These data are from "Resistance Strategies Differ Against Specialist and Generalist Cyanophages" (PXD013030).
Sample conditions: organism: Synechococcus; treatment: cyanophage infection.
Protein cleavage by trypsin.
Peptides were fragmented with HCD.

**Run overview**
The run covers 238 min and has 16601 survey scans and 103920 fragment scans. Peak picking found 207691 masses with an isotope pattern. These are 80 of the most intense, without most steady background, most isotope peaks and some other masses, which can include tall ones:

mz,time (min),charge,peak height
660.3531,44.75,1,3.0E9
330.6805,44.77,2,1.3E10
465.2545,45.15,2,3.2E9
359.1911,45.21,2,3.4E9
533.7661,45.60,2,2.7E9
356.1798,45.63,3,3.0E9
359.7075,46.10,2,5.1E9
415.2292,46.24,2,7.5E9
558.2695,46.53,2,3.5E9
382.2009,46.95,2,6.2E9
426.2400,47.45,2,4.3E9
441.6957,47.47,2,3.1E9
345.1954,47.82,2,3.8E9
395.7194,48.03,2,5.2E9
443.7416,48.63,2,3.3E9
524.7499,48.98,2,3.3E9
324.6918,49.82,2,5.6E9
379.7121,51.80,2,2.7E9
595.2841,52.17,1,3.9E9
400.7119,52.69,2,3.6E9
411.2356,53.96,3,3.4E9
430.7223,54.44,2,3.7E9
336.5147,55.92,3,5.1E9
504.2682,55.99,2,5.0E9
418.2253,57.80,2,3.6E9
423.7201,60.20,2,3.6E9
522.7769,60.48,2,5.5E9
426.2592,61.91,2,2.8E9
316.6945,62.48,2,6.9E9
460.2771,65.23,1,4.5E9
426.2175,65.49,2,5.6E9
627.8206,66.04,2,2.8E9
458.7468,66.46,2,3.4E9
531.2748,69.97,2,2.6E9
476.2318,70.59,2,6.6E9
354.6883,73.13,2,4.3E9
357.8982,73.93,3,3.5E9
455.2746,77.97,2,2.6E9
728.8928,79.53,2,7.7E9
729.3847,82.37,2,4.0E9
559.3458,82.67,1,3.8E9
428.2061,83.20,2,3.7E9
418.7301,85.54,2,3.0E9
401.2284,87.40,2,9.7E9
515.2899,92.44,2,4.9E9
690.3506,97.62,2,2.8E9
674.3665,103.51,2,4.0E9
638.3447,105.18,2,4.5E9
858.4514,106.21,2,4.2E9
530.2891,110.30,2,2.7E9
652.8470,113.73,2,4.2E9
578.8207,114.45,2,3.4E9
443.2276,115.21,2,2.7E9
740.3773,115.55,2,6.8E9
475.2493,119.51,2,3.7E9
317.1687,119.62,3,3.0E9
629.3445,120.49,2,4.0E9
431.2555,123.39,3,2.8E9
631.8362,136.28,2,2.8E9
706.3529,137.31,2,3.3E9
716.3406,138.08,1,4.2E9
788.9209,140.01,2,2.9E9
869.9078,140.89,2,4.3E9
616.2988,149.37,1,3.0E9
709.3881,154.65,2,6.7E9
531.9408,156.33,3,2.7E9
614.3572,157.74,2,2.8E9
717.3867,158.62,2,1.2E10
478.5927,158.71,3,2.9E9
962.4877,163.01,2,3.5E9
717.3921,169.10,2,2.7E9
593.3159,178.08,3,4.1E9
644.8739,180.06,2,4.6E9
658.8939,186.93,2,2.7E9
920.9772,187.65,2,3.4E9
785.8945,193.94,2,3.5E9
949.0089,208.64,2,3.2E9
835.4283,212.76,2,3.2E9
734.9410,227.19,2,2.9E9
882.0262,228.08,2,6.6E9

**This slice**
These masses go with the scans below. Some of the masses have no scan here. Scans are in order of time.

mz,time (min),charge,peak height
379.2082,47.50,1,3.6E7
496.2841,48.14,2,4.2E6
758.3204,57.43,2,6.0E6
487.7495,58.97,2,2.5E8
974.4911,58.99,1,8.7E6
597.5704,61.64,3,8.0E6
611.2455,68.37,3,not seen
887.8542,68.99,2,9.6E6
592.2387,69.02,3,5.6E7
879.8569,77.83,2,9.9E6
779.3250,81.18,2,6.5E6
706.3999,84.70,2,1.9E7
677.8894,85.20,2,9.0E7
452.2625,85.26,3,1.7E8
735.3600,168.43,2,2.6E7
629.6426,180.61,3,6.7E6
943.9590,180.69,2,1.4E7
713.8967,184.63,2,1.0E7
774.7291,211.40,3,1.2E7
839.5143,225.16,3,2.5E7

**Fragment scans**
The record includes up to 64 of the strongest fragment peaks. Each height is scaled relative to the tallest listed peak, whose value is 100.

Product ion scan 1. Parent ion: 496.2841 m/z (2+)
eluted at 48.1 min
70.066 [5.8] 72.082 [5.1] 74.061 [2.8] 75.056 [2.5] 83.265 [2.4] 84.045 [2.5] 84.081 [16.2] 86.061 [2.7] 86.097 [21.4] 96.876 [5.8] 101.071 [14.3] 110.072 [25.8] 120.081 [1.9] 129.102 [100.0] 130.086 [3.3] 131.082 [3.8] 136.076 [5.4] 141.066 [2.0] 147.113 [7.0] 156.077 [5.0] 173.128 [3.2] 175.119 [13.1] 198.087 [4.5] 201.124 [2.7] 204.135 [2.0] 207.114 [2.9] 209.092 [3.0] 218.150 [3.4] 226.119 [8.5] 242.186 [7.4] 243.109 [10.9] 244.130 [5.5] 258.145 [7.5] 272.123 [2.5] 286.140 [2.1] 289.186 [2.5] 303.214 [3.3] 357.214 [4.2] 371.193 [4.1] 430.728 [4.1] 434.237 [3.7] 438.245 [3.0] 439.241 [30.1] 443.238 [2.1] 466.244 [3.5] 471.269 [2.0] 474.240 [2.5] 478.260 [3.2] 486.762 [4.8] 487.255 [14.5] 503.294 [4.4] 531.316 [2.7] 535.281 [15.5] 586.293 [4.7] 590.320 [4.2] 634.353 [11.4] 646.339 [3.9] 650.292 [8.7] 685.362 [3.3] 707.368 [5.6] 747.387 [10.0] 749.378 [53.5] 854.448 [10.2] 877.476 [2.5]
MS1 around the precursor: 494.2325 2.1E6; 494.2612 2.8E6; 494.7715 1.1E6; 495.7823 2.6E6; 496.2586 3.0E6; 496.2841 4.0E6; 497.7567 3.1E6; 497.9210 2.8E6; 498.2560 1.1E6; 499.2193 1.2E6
Top candidate: IKDVTSTAR at M+1
Confidence: firm
Other contenders: none close
Assignments: 175.119 is y1 +R | 434.237 is y4 +STA | 535.281 is y5 +T | 634.353 is y6 +V | 749.378 is y7 +D | 877.476 is y8 +K | 439.241 is y8(2+) | 242.186 is b2 +IK | 357.214 is b3 +D | 430.728 is y8-NH3(2+) | 72.082 is V immonium | 74.061 is T immonium | 84.081 is K-NH3 immonium | 86.097 is L/I immonium

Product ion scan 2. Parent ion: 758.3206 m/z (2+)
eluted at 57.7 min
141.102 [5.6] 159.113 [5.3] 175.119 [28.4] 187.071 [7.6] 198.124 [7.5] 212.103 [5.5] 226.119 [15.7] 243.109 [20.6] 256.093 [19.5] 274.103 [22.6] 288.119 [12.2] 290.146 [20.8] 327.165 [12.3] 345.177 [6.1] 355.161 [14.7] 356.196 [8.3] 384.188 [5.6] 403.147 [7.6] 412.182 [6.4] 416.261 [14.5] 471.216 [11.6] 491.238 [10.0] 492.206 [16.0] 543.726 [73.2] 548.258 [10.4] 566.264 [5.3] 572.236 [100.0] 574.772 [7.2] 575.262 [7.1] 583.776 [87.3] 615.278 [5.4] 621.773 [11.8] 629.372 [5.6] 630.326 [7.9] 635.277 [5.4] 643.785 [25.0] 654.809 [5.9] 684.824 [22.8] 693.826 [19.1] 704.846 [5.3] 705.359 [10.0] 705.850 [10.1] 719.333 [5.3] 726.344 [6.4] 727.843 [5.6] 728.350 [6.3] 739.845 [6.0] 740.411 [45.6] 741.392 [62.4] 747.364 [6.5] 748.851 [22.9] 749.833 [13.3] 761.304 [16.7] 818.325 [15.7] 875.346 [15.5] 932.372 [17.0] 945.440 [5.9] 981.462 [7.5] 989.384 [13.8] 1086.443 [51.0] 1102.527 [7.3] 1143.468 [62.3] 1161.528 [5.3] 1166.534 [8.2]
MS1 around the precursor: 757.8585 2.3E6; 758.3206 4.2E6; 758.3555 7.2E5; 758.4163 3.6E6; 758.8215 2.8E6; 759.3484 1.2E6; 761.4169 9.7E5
Top candidate: ADSVGPGGGGPGDSDDR
Confidence: firm
Other contenders: none close
Assignments: 175.119 is y1 +R | 290.146 is y2 +D | 492.206 is y4 +SD | 761.304 is y7 +PGD | 818.325 is y8 +G | 875.346 is y9 +G | 932.372 is y10 +G | 989.384 is y11 +G | 1086.443 is y12 +P | 543.726 is y12(2+) | 1143.468 is y13 +G | 572.236 is y13(2+) | 621.773 is y14(2+) +V | 187.071 is b2 +AD | 274.103 is b3 +S | 256.093 is b3-H2O | 355.161 is b4-H2O | 412.182 is b5-H2O | 212.103 is int(GPG)

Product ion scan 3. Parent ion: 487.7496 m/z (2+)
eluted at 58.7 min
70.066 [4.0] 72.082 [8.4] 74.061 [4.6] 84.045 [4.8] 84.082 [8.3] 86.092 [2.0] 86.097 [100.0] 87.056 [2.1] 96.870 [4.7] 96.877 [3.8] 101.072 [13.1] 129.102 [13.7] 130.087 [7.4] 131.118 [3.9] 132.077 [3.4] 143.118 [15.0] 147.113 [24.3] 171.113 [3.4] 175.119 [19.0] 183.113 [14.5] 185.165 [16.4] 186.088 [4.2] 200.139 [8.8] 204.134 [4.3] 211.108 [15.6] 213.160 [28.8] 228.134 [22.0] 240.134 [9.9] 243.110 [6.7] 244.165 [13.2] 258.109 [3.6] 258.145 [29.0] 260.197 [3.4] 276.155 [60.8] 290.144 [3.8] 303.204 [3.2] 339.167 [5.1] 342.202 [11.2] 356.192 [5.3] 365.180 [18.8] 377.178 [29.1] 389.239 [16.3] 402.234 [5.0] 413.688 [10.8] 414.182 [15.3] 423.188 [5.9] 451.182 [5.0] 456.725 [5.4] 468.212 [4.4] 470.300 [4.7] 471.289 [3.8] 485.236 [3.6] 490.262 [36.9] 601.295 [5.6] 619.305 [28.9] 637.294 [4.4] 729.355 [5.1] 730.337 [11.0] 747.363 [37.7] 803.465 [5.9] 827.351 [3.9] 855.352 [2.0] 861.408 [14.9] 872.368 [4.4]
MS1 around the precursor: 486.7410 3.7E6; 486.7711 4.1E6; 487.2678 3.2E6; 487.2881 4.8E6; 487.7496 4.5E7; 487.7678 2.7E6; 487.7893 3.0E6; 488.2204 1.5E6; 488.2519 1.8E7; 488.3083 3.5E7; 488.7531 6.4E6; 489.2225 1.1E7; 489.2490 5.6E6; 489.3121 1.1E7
Top candidate: LNQELSDR
Confidence: firm
Other contenders: none close
Assignments: 175.119 is y1 +R | 290.144 is y2 +D | 377.178 is y3 +S | 490.262 is y4 +L | 619.305 is y5 +E | 747.363 is y6 +Q | 861.408 is y7 +N | 228.134 is b2 +LN | 356.192 is b3 +Q | 485.236 is b4 +E | 601.295 is y5-H2O | 729.355 is y6-H2O | 730.337 is y6-NH3 | 365.180 is y6-H2O(2+) | 211.108 is b2-NH3 | 339.167 is b3-NH3 | 468.212 is b4-NH3 | 200.139 is a2 | 243.110 is int(NQ) | 258.109 is int(QE) | 84.045 is E-H2O immonium | 86.097 is L/I immonium | 87.056 is N immonium | 101.072 is Q immonium

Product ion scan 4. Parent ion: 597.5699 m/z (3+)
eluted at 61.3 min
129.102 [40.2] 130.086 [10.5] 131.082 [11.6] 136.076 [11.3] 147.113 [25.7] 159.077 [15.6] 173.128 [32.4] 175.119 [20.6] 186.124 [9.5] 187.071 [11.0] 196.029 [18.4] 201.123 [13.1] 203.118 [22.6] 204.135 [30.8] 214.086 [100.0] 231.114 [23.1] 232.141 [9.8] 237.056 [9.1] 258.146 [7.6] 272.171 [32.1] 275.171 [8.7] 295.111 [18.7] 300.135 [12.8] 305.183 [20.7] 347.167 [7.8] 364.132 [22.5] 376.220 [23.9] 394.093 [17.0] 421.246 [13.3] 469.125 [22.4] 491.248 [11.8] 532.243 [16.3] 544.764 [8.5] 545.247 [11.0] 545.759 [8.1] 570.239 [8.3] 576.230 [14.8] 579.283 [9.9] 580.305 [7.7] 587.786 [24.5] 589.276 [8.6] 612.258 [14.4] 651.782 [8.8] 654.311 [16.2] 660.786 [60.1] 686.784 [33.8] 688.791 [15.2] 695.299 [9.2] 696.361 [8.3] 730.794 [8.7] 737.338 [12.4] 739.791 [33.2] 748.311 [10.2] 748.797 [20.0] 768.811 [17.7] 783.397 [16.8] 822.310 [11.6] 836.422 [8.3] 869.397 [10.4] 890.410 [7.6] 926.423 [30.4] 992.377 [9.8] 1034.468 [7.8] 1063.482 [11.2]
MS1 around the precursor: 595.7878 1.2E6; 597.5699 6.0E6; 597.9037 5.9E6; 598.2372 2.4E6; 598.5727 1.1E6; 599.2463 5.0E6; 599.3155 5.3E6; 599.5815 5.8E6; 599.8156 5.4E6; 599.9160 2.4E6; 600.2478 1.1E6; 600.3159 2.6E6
Top candidate: FM(ox)C(cam)P(ox)C(cam)HGSQYDATGK
Confidence: good
Other contenders: none close
Assignments: 147.113 is y1 +K | 204.135 is y2 +G | 305.183 is y3 +T | 376.220 is y4 +A | 491.248 is y5 +D | 654.311 is y6 +Y | 869.397 is y8 +SQ | 926.423 is y9 +G | 1063.482 is y10 +H | 532.243 is y10(2+) | 612.258 is y11(2+) +C(cam) | 748.797 is y13(2+) +C(cam)P(ox) | 822.310 is y14(2+) +M(ox) | 295.111 is b2 +FM(ox) | 129.102 is y1-H2O | 130.086 is y1-NH3 | 186.124 is y2-H2O | 739.791 is y13-H2O(2+) | 231.114 is b2-CH4SO | 136.076 is Y immonium

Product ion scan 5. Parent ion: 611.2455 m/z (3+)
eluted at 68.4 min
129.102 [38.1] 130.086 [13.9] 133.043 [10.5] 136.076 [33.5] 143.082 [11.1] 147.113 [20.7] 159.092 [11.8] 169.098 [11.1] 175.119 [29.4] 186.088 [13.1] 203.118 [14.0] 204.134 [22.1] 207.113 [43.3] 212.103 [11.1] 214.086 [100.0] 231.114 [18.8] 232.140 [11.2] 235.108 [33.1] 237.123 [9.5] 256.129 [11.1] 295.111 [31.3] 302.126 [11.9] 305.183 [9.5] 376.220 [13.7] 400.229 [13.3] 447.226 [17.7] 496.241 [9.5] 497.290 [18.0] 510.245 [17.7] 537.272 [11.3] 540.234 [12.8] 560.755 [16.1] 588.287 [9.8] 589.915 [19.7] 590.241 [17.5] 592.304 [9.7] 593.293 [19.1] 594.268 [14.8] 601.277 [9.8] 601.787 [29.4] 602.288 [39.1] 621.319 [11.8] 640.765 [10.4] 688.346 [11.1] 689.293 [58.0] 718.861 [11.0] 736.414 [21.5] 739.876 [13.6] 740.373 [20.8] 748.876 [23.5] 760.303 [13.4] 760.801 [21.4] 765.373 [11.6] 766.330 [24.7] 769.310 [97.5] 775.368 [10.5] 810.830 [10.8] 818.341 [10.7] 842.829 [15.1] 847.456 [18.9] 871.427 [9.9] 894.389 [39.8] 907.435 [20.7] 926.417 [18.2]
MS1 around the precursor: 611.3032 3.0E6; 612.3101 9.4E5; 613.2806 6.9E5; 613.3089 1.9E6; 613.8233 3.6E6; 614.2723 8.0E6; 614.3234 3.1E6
Against scan 4, this peptide measures about 41.03 Da heavier. Recurring here: scan 4's b2, y1, y2, y3, y4 and y9. Moved by the same mass, divided by the ion's charge: that scan's y13(2+) to 769.310, y14(2+) to 842.829.
Top candidate: FM(ox)C(cam)PC(cam)H(cam)GSQYDATGK
Confidence: fair
Other contenders: none close
Assignments: 147.113 is y1 +K | 204.134 is y2 +G | 305.183 is y3 +T | 376.220 is y4 +A | 926.417 is y9 | 560.755 is y10(2+) +H(cam) | 640.765 is y11(2+) +C(cam) | 689.293 is y12(2+) +P | 769.310 is y13(2+) +C(cam) | 842.829 is y14(2+) +M(ox) | 295.111 is b2 +FM(ox) | 129.102 is y1-H2O | 130.086 is y1-NH3 | 237.123 is y5-H2O(2+) | 760.303 is y13-H2O(2+) | 760.801 is y13-NH3(2+) | 810.830 is y14-CH4SO(2+) | 231.114 is b2-CH4SO | 589.915 is parent-CH4SO(3+) | 133.043 is C(cam) immonium | 136.076 is Y immonium

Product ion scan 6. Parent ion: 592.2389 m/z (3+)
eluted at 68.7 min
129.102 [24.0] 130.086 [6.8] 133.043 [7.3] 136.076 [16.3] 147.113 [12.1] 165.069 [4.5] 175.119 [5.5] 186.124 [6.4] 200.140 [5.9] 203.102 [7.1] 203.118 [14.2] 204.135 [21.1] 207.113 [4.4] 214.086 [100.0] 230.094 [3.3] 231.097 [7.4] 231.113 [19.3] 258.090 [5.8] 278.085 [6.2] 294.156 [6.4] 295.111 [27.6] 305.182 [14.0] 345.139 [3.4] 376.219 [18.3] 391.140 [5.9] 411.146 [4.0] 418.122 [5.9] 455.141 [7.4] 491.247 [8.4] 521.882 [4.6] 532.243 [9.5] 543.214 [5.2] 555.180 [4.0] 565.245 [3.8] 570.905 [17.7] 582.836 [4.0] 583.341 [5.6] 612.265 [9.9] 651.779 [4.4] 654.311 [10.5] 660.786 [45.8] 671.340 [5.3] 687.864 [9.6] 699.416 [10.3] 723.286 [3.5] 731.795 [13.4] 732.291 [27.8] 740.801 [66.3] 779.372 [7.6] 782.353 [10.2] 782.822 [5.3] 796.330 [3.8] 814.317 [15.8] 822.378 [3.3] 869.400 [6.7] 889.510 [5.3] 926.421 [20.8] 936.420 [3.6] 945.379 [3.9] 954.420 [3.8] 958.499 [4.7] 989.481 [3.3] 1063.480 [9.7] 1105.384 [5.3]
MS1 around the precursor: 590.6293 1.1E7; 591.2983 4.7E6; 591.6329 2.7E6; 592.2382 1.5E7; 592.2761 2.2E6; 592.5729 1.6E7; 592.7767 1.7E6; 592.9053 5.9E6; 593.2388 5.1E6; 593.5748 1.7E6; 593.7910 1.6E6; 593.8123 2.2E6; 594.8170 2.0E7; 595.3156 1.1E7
Compared with scan 4, the neutral mass is about 15.99 Da lighter. Shared peaks include that scan's y4, y5, y6, y8, y9, y10, y10(2+) and y11(2+). Moved by the same mass, divided by the ion's charge: scan 4's y13(2+) to 740.801, y14(2+) to 814.317.
Top candidate: FM(ox)C(cam)PC(cam)HGSQYDATGK
Confidence: firm
Other contenders: none close
Assignments: 147.113 is y1 +K | 204.135 is y2 +G | 305.182 is y3 +T | 376.219 is y4 +A | 491.247 is y5 +D | 654.311 is y6 +Y | 869.400 is y8 +SQ | 926.421 is y9 +G | 1063.480 is y10 +H | 532.243 is y10(2+) | 612.265 is y11(2+) +C(cam) | 660.786 is y12(2+) +P | 740.801 is y13(2+) +C(cam) | 814.317 is y14(2+) +M(ox) | 543.214 is y14(3+) | 295.111 is b2 +FM(ox) | 455.141 is b3 +C(cam) | 129.102 is y1-H2O | 130.086 is y1-NH3 | 186.124 is y2-H2O | 651.779 is y12-H2O(2+) | 731.795 is y13-H2O(2+) | 732.291 is y13-NH3(2+) | 231.113 is b2-CH4SO | 391.140 is b3-CH4SO | 570.905 is parent-CH4SO(3+) | 230.094 is int(C(cam)P-CO) | 258.090 is int(C(cam)P) | 345.139 is int(DATG) | 418.122 is int(C(cam)PC(cam)) | 555.180 is int(C(cam)PC(cam)H) | 133.043 is C(cam) immonium | 136.076 is Y immonium

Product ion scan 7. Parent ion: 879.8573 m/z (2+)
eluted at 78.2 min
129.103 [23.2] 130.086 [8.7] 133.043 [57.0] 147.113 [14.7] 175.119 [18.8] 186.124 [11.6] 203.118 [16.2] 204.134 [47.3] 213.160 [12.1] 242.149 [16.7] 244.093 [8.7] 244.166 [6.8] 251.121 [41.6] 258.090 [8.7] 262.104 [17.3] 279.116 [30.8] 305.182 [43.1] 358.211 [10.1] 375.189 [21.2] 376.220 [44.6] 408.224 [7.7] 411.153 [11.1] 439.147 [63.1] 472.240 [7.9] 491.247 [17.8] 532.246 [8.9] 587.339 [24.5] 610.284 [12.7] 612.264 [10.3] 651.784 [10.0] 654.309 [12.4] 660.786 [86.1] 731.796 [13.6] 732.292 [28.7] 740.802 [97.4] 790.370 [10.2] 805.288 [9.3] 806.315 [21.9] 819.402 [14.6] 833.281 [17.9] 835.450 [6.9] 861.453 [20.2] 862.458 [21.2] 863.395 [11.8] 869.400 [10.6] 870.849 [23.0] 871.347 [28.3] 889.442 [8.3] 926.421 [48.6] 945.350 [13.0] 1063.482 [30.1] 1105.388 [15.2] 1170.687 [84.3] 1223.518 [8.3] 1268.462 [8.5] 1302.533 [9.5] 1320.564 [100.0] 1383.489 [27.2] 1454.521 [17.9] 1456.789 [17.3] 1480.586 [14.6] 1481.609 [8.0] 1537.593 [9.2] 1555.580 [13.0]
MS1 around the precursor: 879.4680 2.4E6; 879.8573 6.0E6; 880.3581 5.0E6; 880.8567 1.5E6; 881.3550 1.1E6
Relative to scan 6, the neutral mass is about 15.99 Da lighter. Shared peaks include scan 6's y6, y8, y9, y10, y10(2+), y11(2+), y12(2+) and y13(2+). Moved by the same mass, divided by the ion's charge: scan 6's b2 to 279.116, b3 to 439.147, y14(2+) to 806.315.
Top candidate: FMC(cam)PC(cam)HGSQYDATGK
Confidence: firm
Other contenders: none close
Assignments: 147.113 is y1 +K | 204.134 is y2 +G | 305.182 is y3 +T | 376.220 is y4 +A | 491.247 is y5 +D | 654.309 is y6 +Y | 869.400 is y8 +SQ | 926.421 is y9 +G | 1063.482 is y10 +H | 532.246 is y10(2+) | 1223.518 is y11 +C(cam) | 612.264 is y11(2+) | 1320.564 is y12 +P | 660.786 is y12(2+) | 1480.586 is y13 +C(cam) | 740.802 is y13(2+) | 806.315 is y14(2+) +M | 279.116 is b2 +FM | 439.147 is b3 +C(cam) | 833.281 is b6 +PC(cam)H | 1268.462 is b10 | 1383.489 is b11 +D | 1454.521 is b12 +A | 1555.580 is b13 +T | 129.103 is y1-H2O | 130.086 is y1-NH3 | 186.124 is y2-H2O | 358.211 is y4-H2O | 651.784 is y12-H2O(2+) | 731.796 is y13-H2O(2+) | 732.292 is y13-NH3(2+) | 251.121 is a2 | 411.153 is a3 | 870.849 is parent-H2O(2+) | 871.347 is parent-NH3(2+) | 258.090 is int(C(cam)P) | 133.043 is C(cam) immonium

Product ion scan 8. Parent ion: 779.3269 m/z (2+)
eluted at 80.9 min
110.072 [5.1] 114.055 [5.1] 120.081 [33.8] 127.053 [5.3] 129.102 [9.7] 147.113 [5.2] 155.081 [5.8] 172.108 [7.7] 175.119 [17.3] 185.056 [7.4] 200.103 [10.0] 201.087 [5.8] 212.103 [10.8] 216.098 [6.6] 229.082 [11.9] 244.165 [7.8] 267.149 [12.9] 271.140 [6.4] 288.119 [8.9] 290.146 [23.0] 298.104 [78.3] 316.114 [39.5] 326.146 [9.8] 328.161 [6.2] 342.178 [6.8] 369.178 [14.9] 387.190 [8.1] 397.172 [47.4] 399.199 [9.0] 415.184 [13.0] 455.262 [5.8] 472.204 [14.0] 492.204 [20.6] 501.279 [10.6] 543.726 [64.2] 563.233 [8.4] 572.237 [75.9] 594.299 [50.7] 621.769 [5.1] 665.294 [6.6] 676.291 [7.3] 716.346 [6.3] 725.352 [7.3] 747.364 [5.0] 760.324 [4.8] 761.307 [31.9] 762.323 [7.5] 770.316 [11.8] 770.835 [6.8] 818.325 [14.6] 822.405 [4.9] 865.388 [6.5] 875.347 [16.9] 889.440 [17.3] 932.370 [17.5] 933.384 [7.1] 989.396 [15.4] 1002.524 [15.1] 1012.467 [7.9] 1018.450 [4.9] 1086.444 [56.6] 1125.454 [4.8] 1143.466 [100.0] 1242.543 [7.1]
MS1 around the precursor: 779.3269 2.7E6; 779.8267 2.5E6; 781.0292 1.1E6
Against scan 2, the neutral mass is about 42.01 Da heavier. Recurring here: that scan's y9, y10, y11, y12, y12(2+), y13, y13(2+) and y14(2+). Moved by the same mass: scan 2's b2 to 229.082, b3 to 316.114.
Top candidate: (ac)-ADSVGPGGGGPGDSDDR
Confidence: firm
Other contenders: none close
Assignments: 175.119 is y1 +R | 290.146 is y2 +D | 492.204 is y4 +SD | 761.307 is y7 +PGD | 818.325 is y8 +G | 875.347 is y9 +G | 932.370 is y10 +G | 989.396 is y11 +G | 1086.444 is y12 +P | 543.726 is y12(2+) | 1143.466 is y13 +G | 572.237 is y13(2+) | 1242.543 is y14 +V | 621.769 is y14(2+) | 665.294 is y15(2+) +S | 114.055 is b1 +(ac)-A | 229.082 is b2 +D | 316.114 is b3 +S | 415.184 is b4 +V | 472.204 is b5 +G | 1125.454 is y13-H2O | 563.233 is y13-H2O(2+) | 298.104 is b3-H2O | 397.172 is b4-H2O | 201.087 is a2 | 288.119 is a3 | 387.190 is a4 | 770.316 is parent-H2O(2+) | 155.081 is int(GP) | 212.103 is int(GPG) | 326.146 is int(PGGGG)

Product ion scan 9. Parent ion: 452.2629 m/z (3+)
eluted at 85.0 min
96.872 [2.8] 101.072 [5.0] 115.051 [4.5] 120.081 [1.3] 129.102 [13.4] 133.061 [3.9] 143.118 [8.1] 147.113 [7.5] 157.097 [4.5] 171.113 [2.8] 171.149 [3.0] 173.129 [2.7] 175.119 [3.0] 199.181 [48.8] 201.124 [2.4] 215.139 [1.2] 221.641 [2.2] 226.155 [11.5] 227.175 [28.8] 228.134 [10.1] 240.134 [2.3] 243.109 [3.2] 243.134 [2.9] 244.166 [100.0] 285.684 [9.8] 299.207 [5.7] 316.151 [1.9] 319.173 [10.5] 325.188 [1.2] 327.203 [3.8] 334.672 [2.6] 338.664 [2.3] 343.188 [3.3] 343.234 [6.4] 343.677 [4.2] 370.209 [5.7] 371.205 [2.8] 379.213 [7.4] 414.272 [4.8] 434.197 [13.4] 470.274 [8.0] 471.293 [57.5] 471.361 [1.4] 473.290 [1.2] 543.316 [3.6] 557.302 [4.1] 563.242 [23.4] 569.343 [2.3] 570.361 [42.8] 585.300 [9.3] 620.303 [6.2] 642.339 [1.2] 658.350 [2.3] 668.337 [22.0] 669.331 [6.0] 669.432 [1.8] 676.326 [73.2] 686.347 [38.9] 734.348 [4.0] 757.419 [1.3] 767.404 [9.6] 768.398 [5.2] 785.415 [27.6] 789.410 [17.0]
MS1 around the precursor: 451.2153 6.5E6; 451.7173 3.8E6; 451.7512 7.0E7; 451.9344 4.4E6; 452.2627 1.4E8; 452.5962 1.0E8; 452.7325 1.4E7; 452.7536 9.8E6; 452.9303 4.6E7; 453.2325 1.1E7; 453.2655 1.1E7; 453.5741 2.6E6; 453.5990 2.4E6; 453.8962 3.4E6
Top candidate: GGQKVDTVVGAVPK
Confidence: firm
Other contenders: none close
Assignments: 147.113 is y1 +K | 244.166 is y2 +P | 343.234 is y3 +V | 414.272 is y4 +A | 471.293 is y5 +G | 570.361 is y6 +V | 285.684 is y6(2+) | 669.432 is y7 +V | 115.051 is b2 +GG | 243.109 is b3 +Q | 371.205 is b4 +K | 470.274 is b5 +V | 585.300 is b6 +D | 686.347 is b7 +T | 343.677 is b7(2+) | 785.415 is b8 +V | 129.102 is y1-H2O | 226.155 is y2-H2O | 668.337 is b7-H2O | 334.672 is b7-H2O(2+) | 767.404 is b8-H2O | 557.302 is a6 | 658.350 is a7 | 757.419 is a8 | 143.118 is int(AV-CO) | 157.097 is int(VG) | 171.113 is int(AV) | 173.129 is int(TV-CO) | 201.124 is int(TV) | 228.134 is int(VGA) | 316.151 is int(VDT) | 325.188 is int(GAVP) | 327.203 is int(VVGA) | 101.072 is Q immonium

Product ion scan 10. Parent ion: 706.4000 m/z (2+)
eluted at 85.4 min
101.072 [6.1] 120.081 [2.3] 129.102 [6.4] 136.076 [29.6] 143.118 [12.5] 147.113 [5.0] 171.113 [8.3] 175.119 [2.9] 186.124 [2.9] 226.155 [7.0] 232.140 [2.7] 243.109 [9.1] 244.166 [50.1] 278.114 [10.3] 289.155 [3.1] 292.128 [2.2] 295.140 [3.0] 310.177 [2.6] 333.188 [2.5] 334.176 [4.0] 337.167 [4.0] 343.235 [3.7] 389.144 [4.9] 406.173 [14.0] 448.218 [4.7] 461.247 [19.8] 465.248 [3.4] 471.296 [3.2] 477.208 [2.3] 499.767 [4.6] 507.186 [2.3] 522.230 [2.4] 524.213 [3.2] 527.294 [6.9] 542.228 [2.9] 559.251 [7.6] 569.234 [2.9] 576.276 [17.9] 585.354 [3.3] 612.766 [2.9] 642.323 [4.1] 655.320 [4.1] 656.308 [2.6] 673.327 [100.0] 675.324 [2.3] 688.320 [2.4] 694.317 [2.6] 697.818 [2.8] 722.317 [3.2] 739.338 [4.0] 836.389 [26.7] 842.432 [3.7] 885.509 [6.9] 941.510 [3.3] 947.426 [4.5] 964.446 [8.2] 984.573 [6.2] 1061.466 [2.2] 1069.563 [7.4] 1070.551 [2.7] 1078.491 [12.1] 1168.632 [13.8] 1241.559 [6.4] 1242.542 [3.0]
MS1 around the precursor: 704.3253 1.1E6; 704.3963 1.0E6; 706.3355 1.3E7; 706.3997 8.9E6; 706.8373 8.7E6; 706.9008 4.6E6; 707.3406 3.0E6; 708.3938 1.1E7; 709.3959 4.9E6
Top candidate: unidentified

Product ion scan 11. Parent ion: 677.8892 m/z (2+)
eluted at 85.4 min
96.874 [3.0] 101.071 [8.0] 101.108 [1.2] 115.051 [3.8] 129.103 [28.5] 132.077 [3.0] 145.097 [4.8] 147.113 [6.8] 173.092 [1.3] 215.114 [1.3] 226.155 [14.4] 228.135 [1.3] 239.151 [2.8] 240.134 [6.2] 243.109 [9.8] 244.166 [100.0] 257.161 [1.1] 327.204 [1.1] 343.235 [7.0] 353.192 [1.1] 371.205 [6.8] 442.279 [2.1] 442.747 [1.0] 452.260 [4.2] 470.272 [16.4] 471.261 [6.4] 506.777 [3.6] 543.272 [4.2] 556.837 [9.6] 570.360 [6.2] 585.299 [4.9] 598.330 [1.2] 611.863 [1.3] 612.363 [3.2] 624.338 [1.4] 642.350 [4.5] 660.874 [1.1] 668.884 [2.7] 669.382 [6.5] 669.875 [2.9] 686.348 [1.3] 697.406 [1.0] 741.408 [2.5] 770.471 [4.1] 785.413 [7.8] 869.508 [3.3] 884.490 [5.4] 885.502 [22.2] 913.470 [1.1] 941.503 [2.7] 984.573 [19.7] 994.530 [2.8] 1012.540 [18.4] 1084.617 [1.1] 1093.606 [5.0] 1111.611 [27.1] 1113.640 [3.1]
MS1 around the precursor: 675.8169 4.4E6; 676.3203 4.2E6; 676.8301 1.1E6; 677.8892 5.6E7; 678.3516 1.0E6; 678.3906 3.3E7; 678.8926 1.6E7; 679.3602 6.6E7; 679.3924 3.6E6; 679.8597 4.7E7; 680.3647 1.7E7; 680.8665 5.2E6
The same neutral mass as scan 9, in a different charge state and at about the same time. Recurring here: scan 9's b5, b6, b7, b8, y1, y2, y3 and y6.
Top candidate: GGQKVDTVVGAVPK
Confidence: firm
Other contenders: none close
Assignments: 147.113 is y1 +K | 244.166 is y2 +P | 343.235 is y3 +V | 570.360 is y6 +VGA | 770.471 is y8 +TV | 885.502 is y9 +D | 984.573 is y10 +V | 556.837 is y11(2+) +K | 115.051 is b2 +GG | 243.109 is b3 +Q | 371.205 is b4 +K | 470.272 is b5 +V | 585.299 is b6 +D | 686.348 is b7 +T | 785.413 is b8 +V | 884.490 is b9 +V | 442.747 is b9(2+) | 941.503 is b10 +G | 471.261 is b10(2+) | 1012.540 is b11 +A | 506.777 is b11(2+) | 1111.611 is b12 +V | 129.103 is y1-H2O | 226.155 is y2-H2O | 611.863 is y12-H2O(2+) | 353.192 is b4-H2O | 452.260 is b5-H2O | 994.530 is b11-H2O | 1093.606 is b12-H2O | 215.114 is a3 | 442.279 is a5 | 668.884 is parent-H2O(2+) | 669.382 is parent-NH3(2+) | 228.135 is int(VGA) | 257.161 is int(QK) | 327.204 is int(VVGA) | 101.071 is Q immonium | 101.108 is K immonium

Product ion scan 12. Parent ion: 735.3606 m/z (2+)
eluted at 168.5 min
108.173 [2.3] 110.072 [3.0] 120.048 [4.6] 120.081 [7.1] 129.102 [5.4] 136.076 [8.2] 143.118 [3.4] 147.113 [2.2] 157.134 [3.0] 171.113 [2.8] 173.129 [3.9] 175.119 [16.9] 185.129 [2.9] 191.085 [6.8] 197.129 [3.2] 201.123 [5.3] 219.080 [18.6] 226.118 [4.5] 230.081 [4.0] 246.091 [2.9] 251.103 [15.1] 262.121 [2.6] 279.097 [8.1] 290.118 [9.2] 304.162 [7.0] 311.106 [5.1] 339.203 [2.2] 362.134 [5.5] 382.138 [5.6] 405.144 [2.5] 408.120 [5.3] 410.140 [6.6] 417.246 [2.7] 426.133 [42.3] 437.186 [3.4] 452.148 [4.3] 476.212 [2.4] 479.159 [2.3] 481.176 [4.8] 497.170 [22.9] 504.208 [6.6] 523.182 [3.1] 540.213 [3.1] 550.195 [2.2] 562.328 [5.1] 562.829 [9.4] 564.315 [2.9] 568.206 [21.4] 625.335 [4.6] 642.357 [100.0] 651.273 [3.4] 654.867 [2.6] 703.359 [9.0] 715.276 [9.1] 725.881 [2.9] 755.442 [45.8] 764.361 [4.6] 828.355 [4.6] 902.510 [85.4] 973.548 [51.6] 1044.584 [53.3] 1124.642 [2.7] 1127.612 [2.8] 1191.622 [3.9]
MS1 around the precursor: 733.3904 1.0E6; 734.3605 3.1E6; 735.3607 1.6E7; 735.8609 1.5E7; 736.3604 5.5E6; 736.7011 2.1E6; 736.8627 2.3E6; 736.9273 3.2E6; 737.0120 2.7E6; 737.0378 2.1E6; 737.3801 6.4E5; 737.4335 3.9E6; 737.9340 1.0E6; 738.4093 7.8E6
Top candidate: DYM(ox)AAFLPQIER
Confidence: firm
Other contenders: none close
Assignments: 175.119 is y1 +R | 304.162 is y2 +E | 417.246 is y3 +I | 642.357 is y5 +PQ | 755.442 is y6 +L | 902.510 is y7 +F | 973.548 is y8 +A | 1044.584 is y9 +A | 1191.622 is y10 +M(ox) | 279.097 is b2 +DY | 426.133 is b3 +M(ox) | 497.170 is b4 +A | 568.206 is b5 +A | 715.276 is b6 +F | 828.355 is b7 +L | 625.335 is y5-NH3 | 362.134 is b3-CH4SO | 408.120 is b3-H2O | 479.159 is b4-H2O | 504.208 is b5-CH4SO | 550.195 is b5-H2O | 651.273 is b6-CH4SO | 764.361 is b7-CH4SO | 251.103 is a2 | 540.213 is a5 | 703.359 is parent-CH4SO(2+) | 191.085 is int(M(ox)A-CO) | 219.080 is int(M(ox)A) | 226.118 is int(PQ) | 290.118 is int(M(ox)AA) | 311.106 is int(YM(ox)) | 339.203 is int(LPQ) | 437.186 is int(M(ox)AAF) | 120.081 is F immonium | 136.076 is Y immonium

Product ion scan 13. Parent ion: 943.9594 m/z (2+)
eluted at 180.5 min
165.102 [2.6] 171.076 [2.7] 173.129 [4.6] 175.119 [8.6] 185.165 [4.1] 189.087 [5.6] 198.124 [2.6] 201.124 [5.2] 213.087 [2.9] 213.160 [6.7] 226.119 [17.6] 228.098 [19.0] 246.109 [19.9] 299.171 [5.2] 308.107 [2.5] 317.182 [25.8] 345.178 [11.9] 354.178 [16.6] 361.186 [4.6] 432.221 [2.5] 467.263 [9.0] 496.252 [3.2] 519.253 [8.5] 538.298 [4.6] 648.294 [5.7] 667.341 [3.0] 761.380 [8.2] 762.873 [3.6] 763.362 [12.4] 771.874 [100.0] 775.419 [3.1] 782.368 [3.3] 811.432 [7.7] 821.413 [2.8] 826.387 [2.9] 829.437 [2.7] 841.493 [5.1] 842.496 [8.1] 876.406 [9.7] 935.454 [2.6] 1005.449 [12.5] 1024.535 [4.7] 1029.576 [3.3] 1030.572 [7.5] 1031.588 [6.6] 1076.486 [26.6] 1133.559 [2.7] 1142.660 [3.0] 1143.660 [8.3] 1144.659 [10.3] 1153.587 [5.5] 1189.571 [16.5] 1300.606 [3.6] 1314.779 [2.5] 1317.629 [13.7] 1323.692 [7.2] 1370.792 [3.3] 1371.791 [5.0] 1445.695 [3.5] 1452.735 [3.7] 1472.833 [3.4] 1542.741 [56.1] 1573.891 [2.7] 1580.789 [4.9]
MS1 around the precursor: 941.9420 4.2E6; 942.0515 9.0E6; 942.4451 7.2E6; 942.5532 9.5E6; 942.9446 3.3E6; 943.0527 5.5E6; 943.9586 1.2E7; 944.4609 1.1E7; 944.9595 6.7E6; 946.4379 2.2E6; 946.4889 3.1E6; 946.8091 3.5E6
Top candidate: STGVPQQLAEDLESAGER
Confidence: firm
Other contenders: none close
Assignments: 175.119 is y1 +R | 361.186 is y3 +GE | 432.221 is y4 +A | 519.253 is y5 +S | 648.294 is y6 +E | 761.380 is y7 +L | 876.406 is y8 +D | 1005.449 is y9 +E | 1076.486 is y10 +A | 1189.571 is y11 +L | 1317.629 is y12 +Q | 1445.695 is y13 +Q | 1542.741 is y14 +P | 771.874 is y14(2+) | 821.413 is y15(2+) +V | 189.087 is b2 +ST | 246.109 is b3 +G | 345.178 is b4 +V | 811.432 is b8 | 1300.606 is y12-NH3 | 762.873 is y14-H2O(2+) | 763.362 is y14-NH3(2+) | 171.076 is b2-H2O | 228.098 is b3-H2O | 317.182 is a4 | 935.454 is parent-NH3(2+) | 198.124 is int(PQ-CO) | 226.119 is int(PQ) | 354.178 is int(PQQ) | 467.263 is int(PQQL) | 538.298 is int(PQQLA) | 667.341 is int(PQQLAE)

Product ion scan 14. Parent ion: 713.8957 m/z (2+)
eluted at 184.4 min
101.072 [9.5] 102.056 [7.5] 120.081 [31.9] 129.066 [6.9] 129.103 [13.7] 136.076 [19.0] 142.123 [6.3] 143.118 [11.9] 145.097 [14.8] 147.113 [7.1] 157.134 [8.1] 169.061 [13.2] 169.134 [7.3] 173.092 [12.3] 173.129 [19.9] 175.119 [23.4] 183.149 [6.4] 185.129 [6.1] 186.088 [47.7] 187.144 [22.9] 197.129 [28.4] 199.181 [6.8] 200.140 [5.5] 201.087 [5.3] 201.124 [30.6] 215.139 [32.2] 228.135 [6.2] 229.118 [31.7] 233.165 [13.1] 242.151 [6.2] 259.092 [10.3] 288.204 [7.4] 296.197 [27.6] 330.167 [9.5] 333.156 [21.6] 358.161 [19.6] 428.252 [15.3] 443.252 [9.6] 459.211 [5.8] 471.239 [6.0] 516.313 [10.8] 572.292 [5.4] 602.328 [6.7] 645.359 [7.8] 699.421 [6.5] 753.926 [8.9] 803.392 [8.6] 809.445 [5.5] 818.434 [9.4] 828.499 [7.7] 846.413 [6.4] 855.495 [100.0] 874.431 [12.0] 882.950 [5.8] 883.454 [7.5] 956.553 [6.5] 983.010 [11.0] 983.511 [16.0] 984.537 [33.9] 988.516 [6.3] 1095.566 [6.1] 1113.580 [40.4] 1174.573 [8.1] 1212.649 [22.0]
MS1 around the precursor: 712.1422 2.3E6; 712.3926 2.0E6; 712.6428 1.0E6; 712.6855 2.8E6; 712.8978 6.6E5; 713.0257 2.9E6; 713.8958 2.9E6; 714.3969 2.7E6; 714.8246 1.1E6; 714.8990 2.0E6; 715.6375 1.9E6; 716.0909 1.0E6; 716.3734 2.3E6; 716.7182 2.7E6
Top candidate: LTVEEPLEEVLR
Confidence: firm
Other contenders: none close
Assignments: 175.119 is y1 +R | 288.204 is y2 +L | 516.313 is y4 +EV | 645.359 is y5 +E | 855.495 is y7 +PL | 428.252 is y7(2+) | 984.537 is y8 +E | 1113.580 is y9 +E | 1212.649 is y10 +V | 215.139 is b2 +LT | 443.252 is b4 +VE | 572.292 is b5 +E | 1095.566 is y9-H2O | 197.129 is b2-H2O | 296.197 is b3-H2O | 187.144 is a2 | 173.129 is int(TV-CO) | 201.124 is int(TV) | 229.118 is int(VE) | 259.092 is int(EE) | 330.167 is int(TVE) | 358.161 is int(VEE) | 459.211 is int(TVEE) | 102.056 is E immonium

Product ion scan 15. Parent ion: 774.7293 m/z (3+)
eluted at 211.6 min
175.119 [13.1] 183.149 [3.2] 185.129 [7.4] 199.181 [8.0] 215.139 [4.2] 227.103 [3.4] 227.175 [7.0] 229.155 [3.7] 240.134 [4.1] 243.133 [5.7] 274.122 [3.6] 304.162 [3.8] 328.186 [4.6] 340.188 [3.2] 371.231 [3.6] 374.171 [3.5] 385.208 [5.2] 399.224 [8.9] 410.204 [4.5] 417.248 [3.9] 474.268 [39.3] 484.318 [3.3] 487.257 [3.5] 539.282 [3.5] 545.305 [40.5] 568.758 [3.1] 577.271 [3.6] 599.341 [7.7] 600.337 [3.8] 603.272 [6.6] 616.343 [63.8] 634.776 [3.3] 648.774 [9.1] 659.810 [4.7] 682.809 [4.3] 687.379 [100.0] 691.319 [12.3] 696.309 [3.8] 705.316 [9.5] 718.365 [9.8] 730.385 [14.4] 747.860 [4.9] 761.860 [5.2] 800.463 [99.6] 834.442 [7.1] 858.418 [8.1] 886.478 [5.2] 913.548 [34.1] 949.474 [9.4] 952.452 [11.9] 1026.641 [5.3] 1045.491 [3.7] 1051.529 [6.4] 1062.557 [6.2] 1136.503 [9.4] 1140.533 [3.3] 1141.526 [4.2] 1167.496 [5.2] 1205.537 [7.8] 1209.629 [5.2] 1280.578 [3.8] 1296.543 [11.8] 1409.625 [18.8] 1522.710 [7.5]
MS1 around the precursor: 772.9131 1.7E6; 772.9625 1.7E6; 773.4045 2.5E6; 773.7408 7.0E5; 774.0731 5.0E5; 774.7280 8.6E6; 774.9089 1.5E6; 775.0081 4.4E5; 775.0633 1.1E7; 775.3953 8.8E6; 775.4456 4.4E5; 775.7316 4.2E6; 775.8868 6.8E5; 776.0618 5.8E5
Top candidate: LEKLDSGDYDC(cam)LILAAAGLER
Confidence: firm
Other contenders: none close
Assignments: 175.119 is y1 +R | 304.162 is y2 +E | 417.248 is y3 +L | 474.268 is y4 +G | 545.305 is y5 +A | 616.343 is y6 +A | 687.379 is y7 +A | 800.463 is y8 +L | 913.548 is y9 +I | 1026.641 is y10 +L | 243.133 is b2 +LE | 371.231 is b3 +K | 484.318 is b4 +L | 599.341 is b5 +D | 858.418 is b8 +SGD | 1136.503 is b10 +YD | 568.758 is b10(2+) | 1296.543 is b11 +C(cam) | 648.774 is b11(2+) | 1409.625 is b12 +L | 705.316 is b12(2+) | 1522.710 is b13 +I | 761.860 is b13(2+) | 696.309 is b12-H2O(2+) | 215.139 is a2 | 185.129 is int(LA) | 199.181 is int(LI-CO) | 227.175 is int(LI) | 274.122 is int(C(cam)L)
Likely also present: LPEFLDGAEAIAFR (2+), giving 340.188 is b3 | 487.257 is b4 | 600.337 is b5 | 834.442 is y8 | 949.474 is y9 | 1062.557 is y10 | 1209.629 is y11

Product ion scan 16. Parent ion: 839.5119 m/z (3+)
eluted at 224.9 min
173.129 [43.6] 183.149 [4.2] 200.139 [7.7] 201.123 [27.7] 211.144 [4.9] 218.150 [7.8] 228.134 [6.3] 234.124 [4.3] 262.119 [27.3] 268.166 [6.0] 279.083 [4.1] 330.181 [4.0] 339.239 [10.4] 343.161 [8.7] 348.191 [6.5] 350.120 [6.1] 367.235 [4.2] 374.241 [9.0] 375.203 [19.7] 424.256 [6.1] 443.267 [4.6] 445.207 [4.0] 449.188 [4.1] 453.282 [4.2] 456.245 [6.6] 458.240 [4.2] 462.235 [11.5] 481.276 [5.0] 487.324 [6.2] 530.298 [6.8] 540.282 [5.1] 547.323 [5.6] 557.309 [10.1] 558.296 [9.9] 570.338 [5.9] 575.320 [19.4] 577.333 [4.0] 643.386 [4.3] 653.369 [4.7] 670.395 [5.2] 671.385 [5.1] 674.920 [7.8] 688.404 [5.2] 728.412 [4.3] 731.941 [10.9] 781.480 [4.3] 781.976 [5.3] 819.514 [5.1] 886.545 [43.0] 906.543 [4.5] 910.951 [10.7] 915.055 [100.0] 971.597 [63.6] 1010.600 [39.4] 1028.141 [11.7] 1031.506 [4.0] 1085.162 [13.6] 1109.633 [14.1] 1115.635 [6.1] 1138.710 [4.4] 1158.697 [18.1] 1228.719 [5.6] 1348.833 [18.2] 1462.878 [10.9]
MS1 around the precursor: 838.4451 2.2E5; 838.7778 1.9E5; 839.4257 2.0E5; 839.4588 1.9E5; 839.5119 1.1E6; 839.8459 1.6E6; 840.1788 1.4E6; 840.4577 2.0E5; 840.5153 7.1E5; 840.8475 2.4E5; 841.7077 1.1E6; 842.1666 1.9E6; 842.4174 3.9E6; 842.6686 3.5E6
Top candidate: TVFNLLGPLVNPLKPQAQVLGVAK
Confidence: good
Other contenders: none close
Assignments: 218.150 is y2 +AK | 374.241 is y4 +GV | 487.324 is y5 +L | 1010.600 is y10 | 1348.833 is y13 +PLK | 674.920 is y13(2+) | 1462.878 is y14 +N | 731.941 is y14(2+) | 781.480 is y15(2+) +V | 886.545 is y17(2+) +PL | 915.055 is y18(2+) +G | 971.597 is y19(2+) +L | 1028.141 is y20(2+) +L | 1085.162 is y21(2+) +N | 1158.697 is y22(2+) +F | 201.123 is b2 +TV | 348.191 is b3 +F | 462.235 is b4 +N | 575.320 is b5 +L | 688.404 is b6 +L | 200.139 is y2-H2O | 906.543 is y18-NH3(2+) | 330.181 is b3-H2O | 445.207 is b4-NH3 | 557.309 is b5-H2O | 558.296 is b5-NH3 | 670.395 is b6-H2O | 173.129 is a2 | 547.323 is a5 | 183.149 is int(PL-CO) | 211.144 is int(PL) | 228.134 is int(NL) | 234.124 is int(FN-CO) | 262.119 is int(FN) | 268.166 is int(LGP) | 339.239 is int(PLK) | 367.235 is int(GPLV) | 375.203 is int(FNL) | 424.256 is int(PLVN) | 453.282 is int(NPLK) | 781.976 is y15(2+) 13C

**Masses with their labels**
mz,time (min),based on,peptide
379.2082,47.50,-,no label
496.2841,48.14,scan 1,IKDVTSTAR at M+1
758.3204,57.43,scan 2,ADSVGPGGGGPGDSDDR
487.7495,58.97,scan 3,LNQELSDR
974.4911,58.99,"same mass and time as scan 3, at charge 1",LNQELSDR
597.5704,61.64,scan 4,FM(ox)C(cam)P(ox)C(cam)HGSQYDATGK
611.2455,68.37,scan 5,FM(ox)C(cam)PC(cam)H(cam)GSQYDATGK (uncertain)
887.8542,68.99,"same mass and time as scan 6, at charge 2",FM(ox)C(cam)PC(cam)HGSQYDATGK
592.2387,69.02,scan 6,FM(ox)C(cam)PC(cam)HGSQYDATGK
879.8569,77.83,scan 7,FMC(cam)PC(cam)HGSQYDATGK
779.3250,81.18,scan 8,(ac)-ADSVGPGGGGPGDSDDR
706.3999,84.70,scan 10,no label
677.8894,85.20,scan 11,GGQKVDTVVGAVPK
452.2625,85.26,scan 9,GGQKVDTVVGAVPK
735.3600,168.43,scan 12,DYM(ox)AAFLPQIER
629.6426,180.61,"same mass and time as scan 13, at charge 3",STGVPQQLAEDLESAGER
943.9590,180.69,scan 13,STGVPQQLAEDLESAGER
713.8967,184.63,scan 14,LTVEEPLEEVLR
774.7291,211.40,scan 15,LEKLDSGDYDC(cam)LILAAAGLER
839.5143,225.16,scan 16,TVFNLLGPLVNPLKPQAQVLGVAK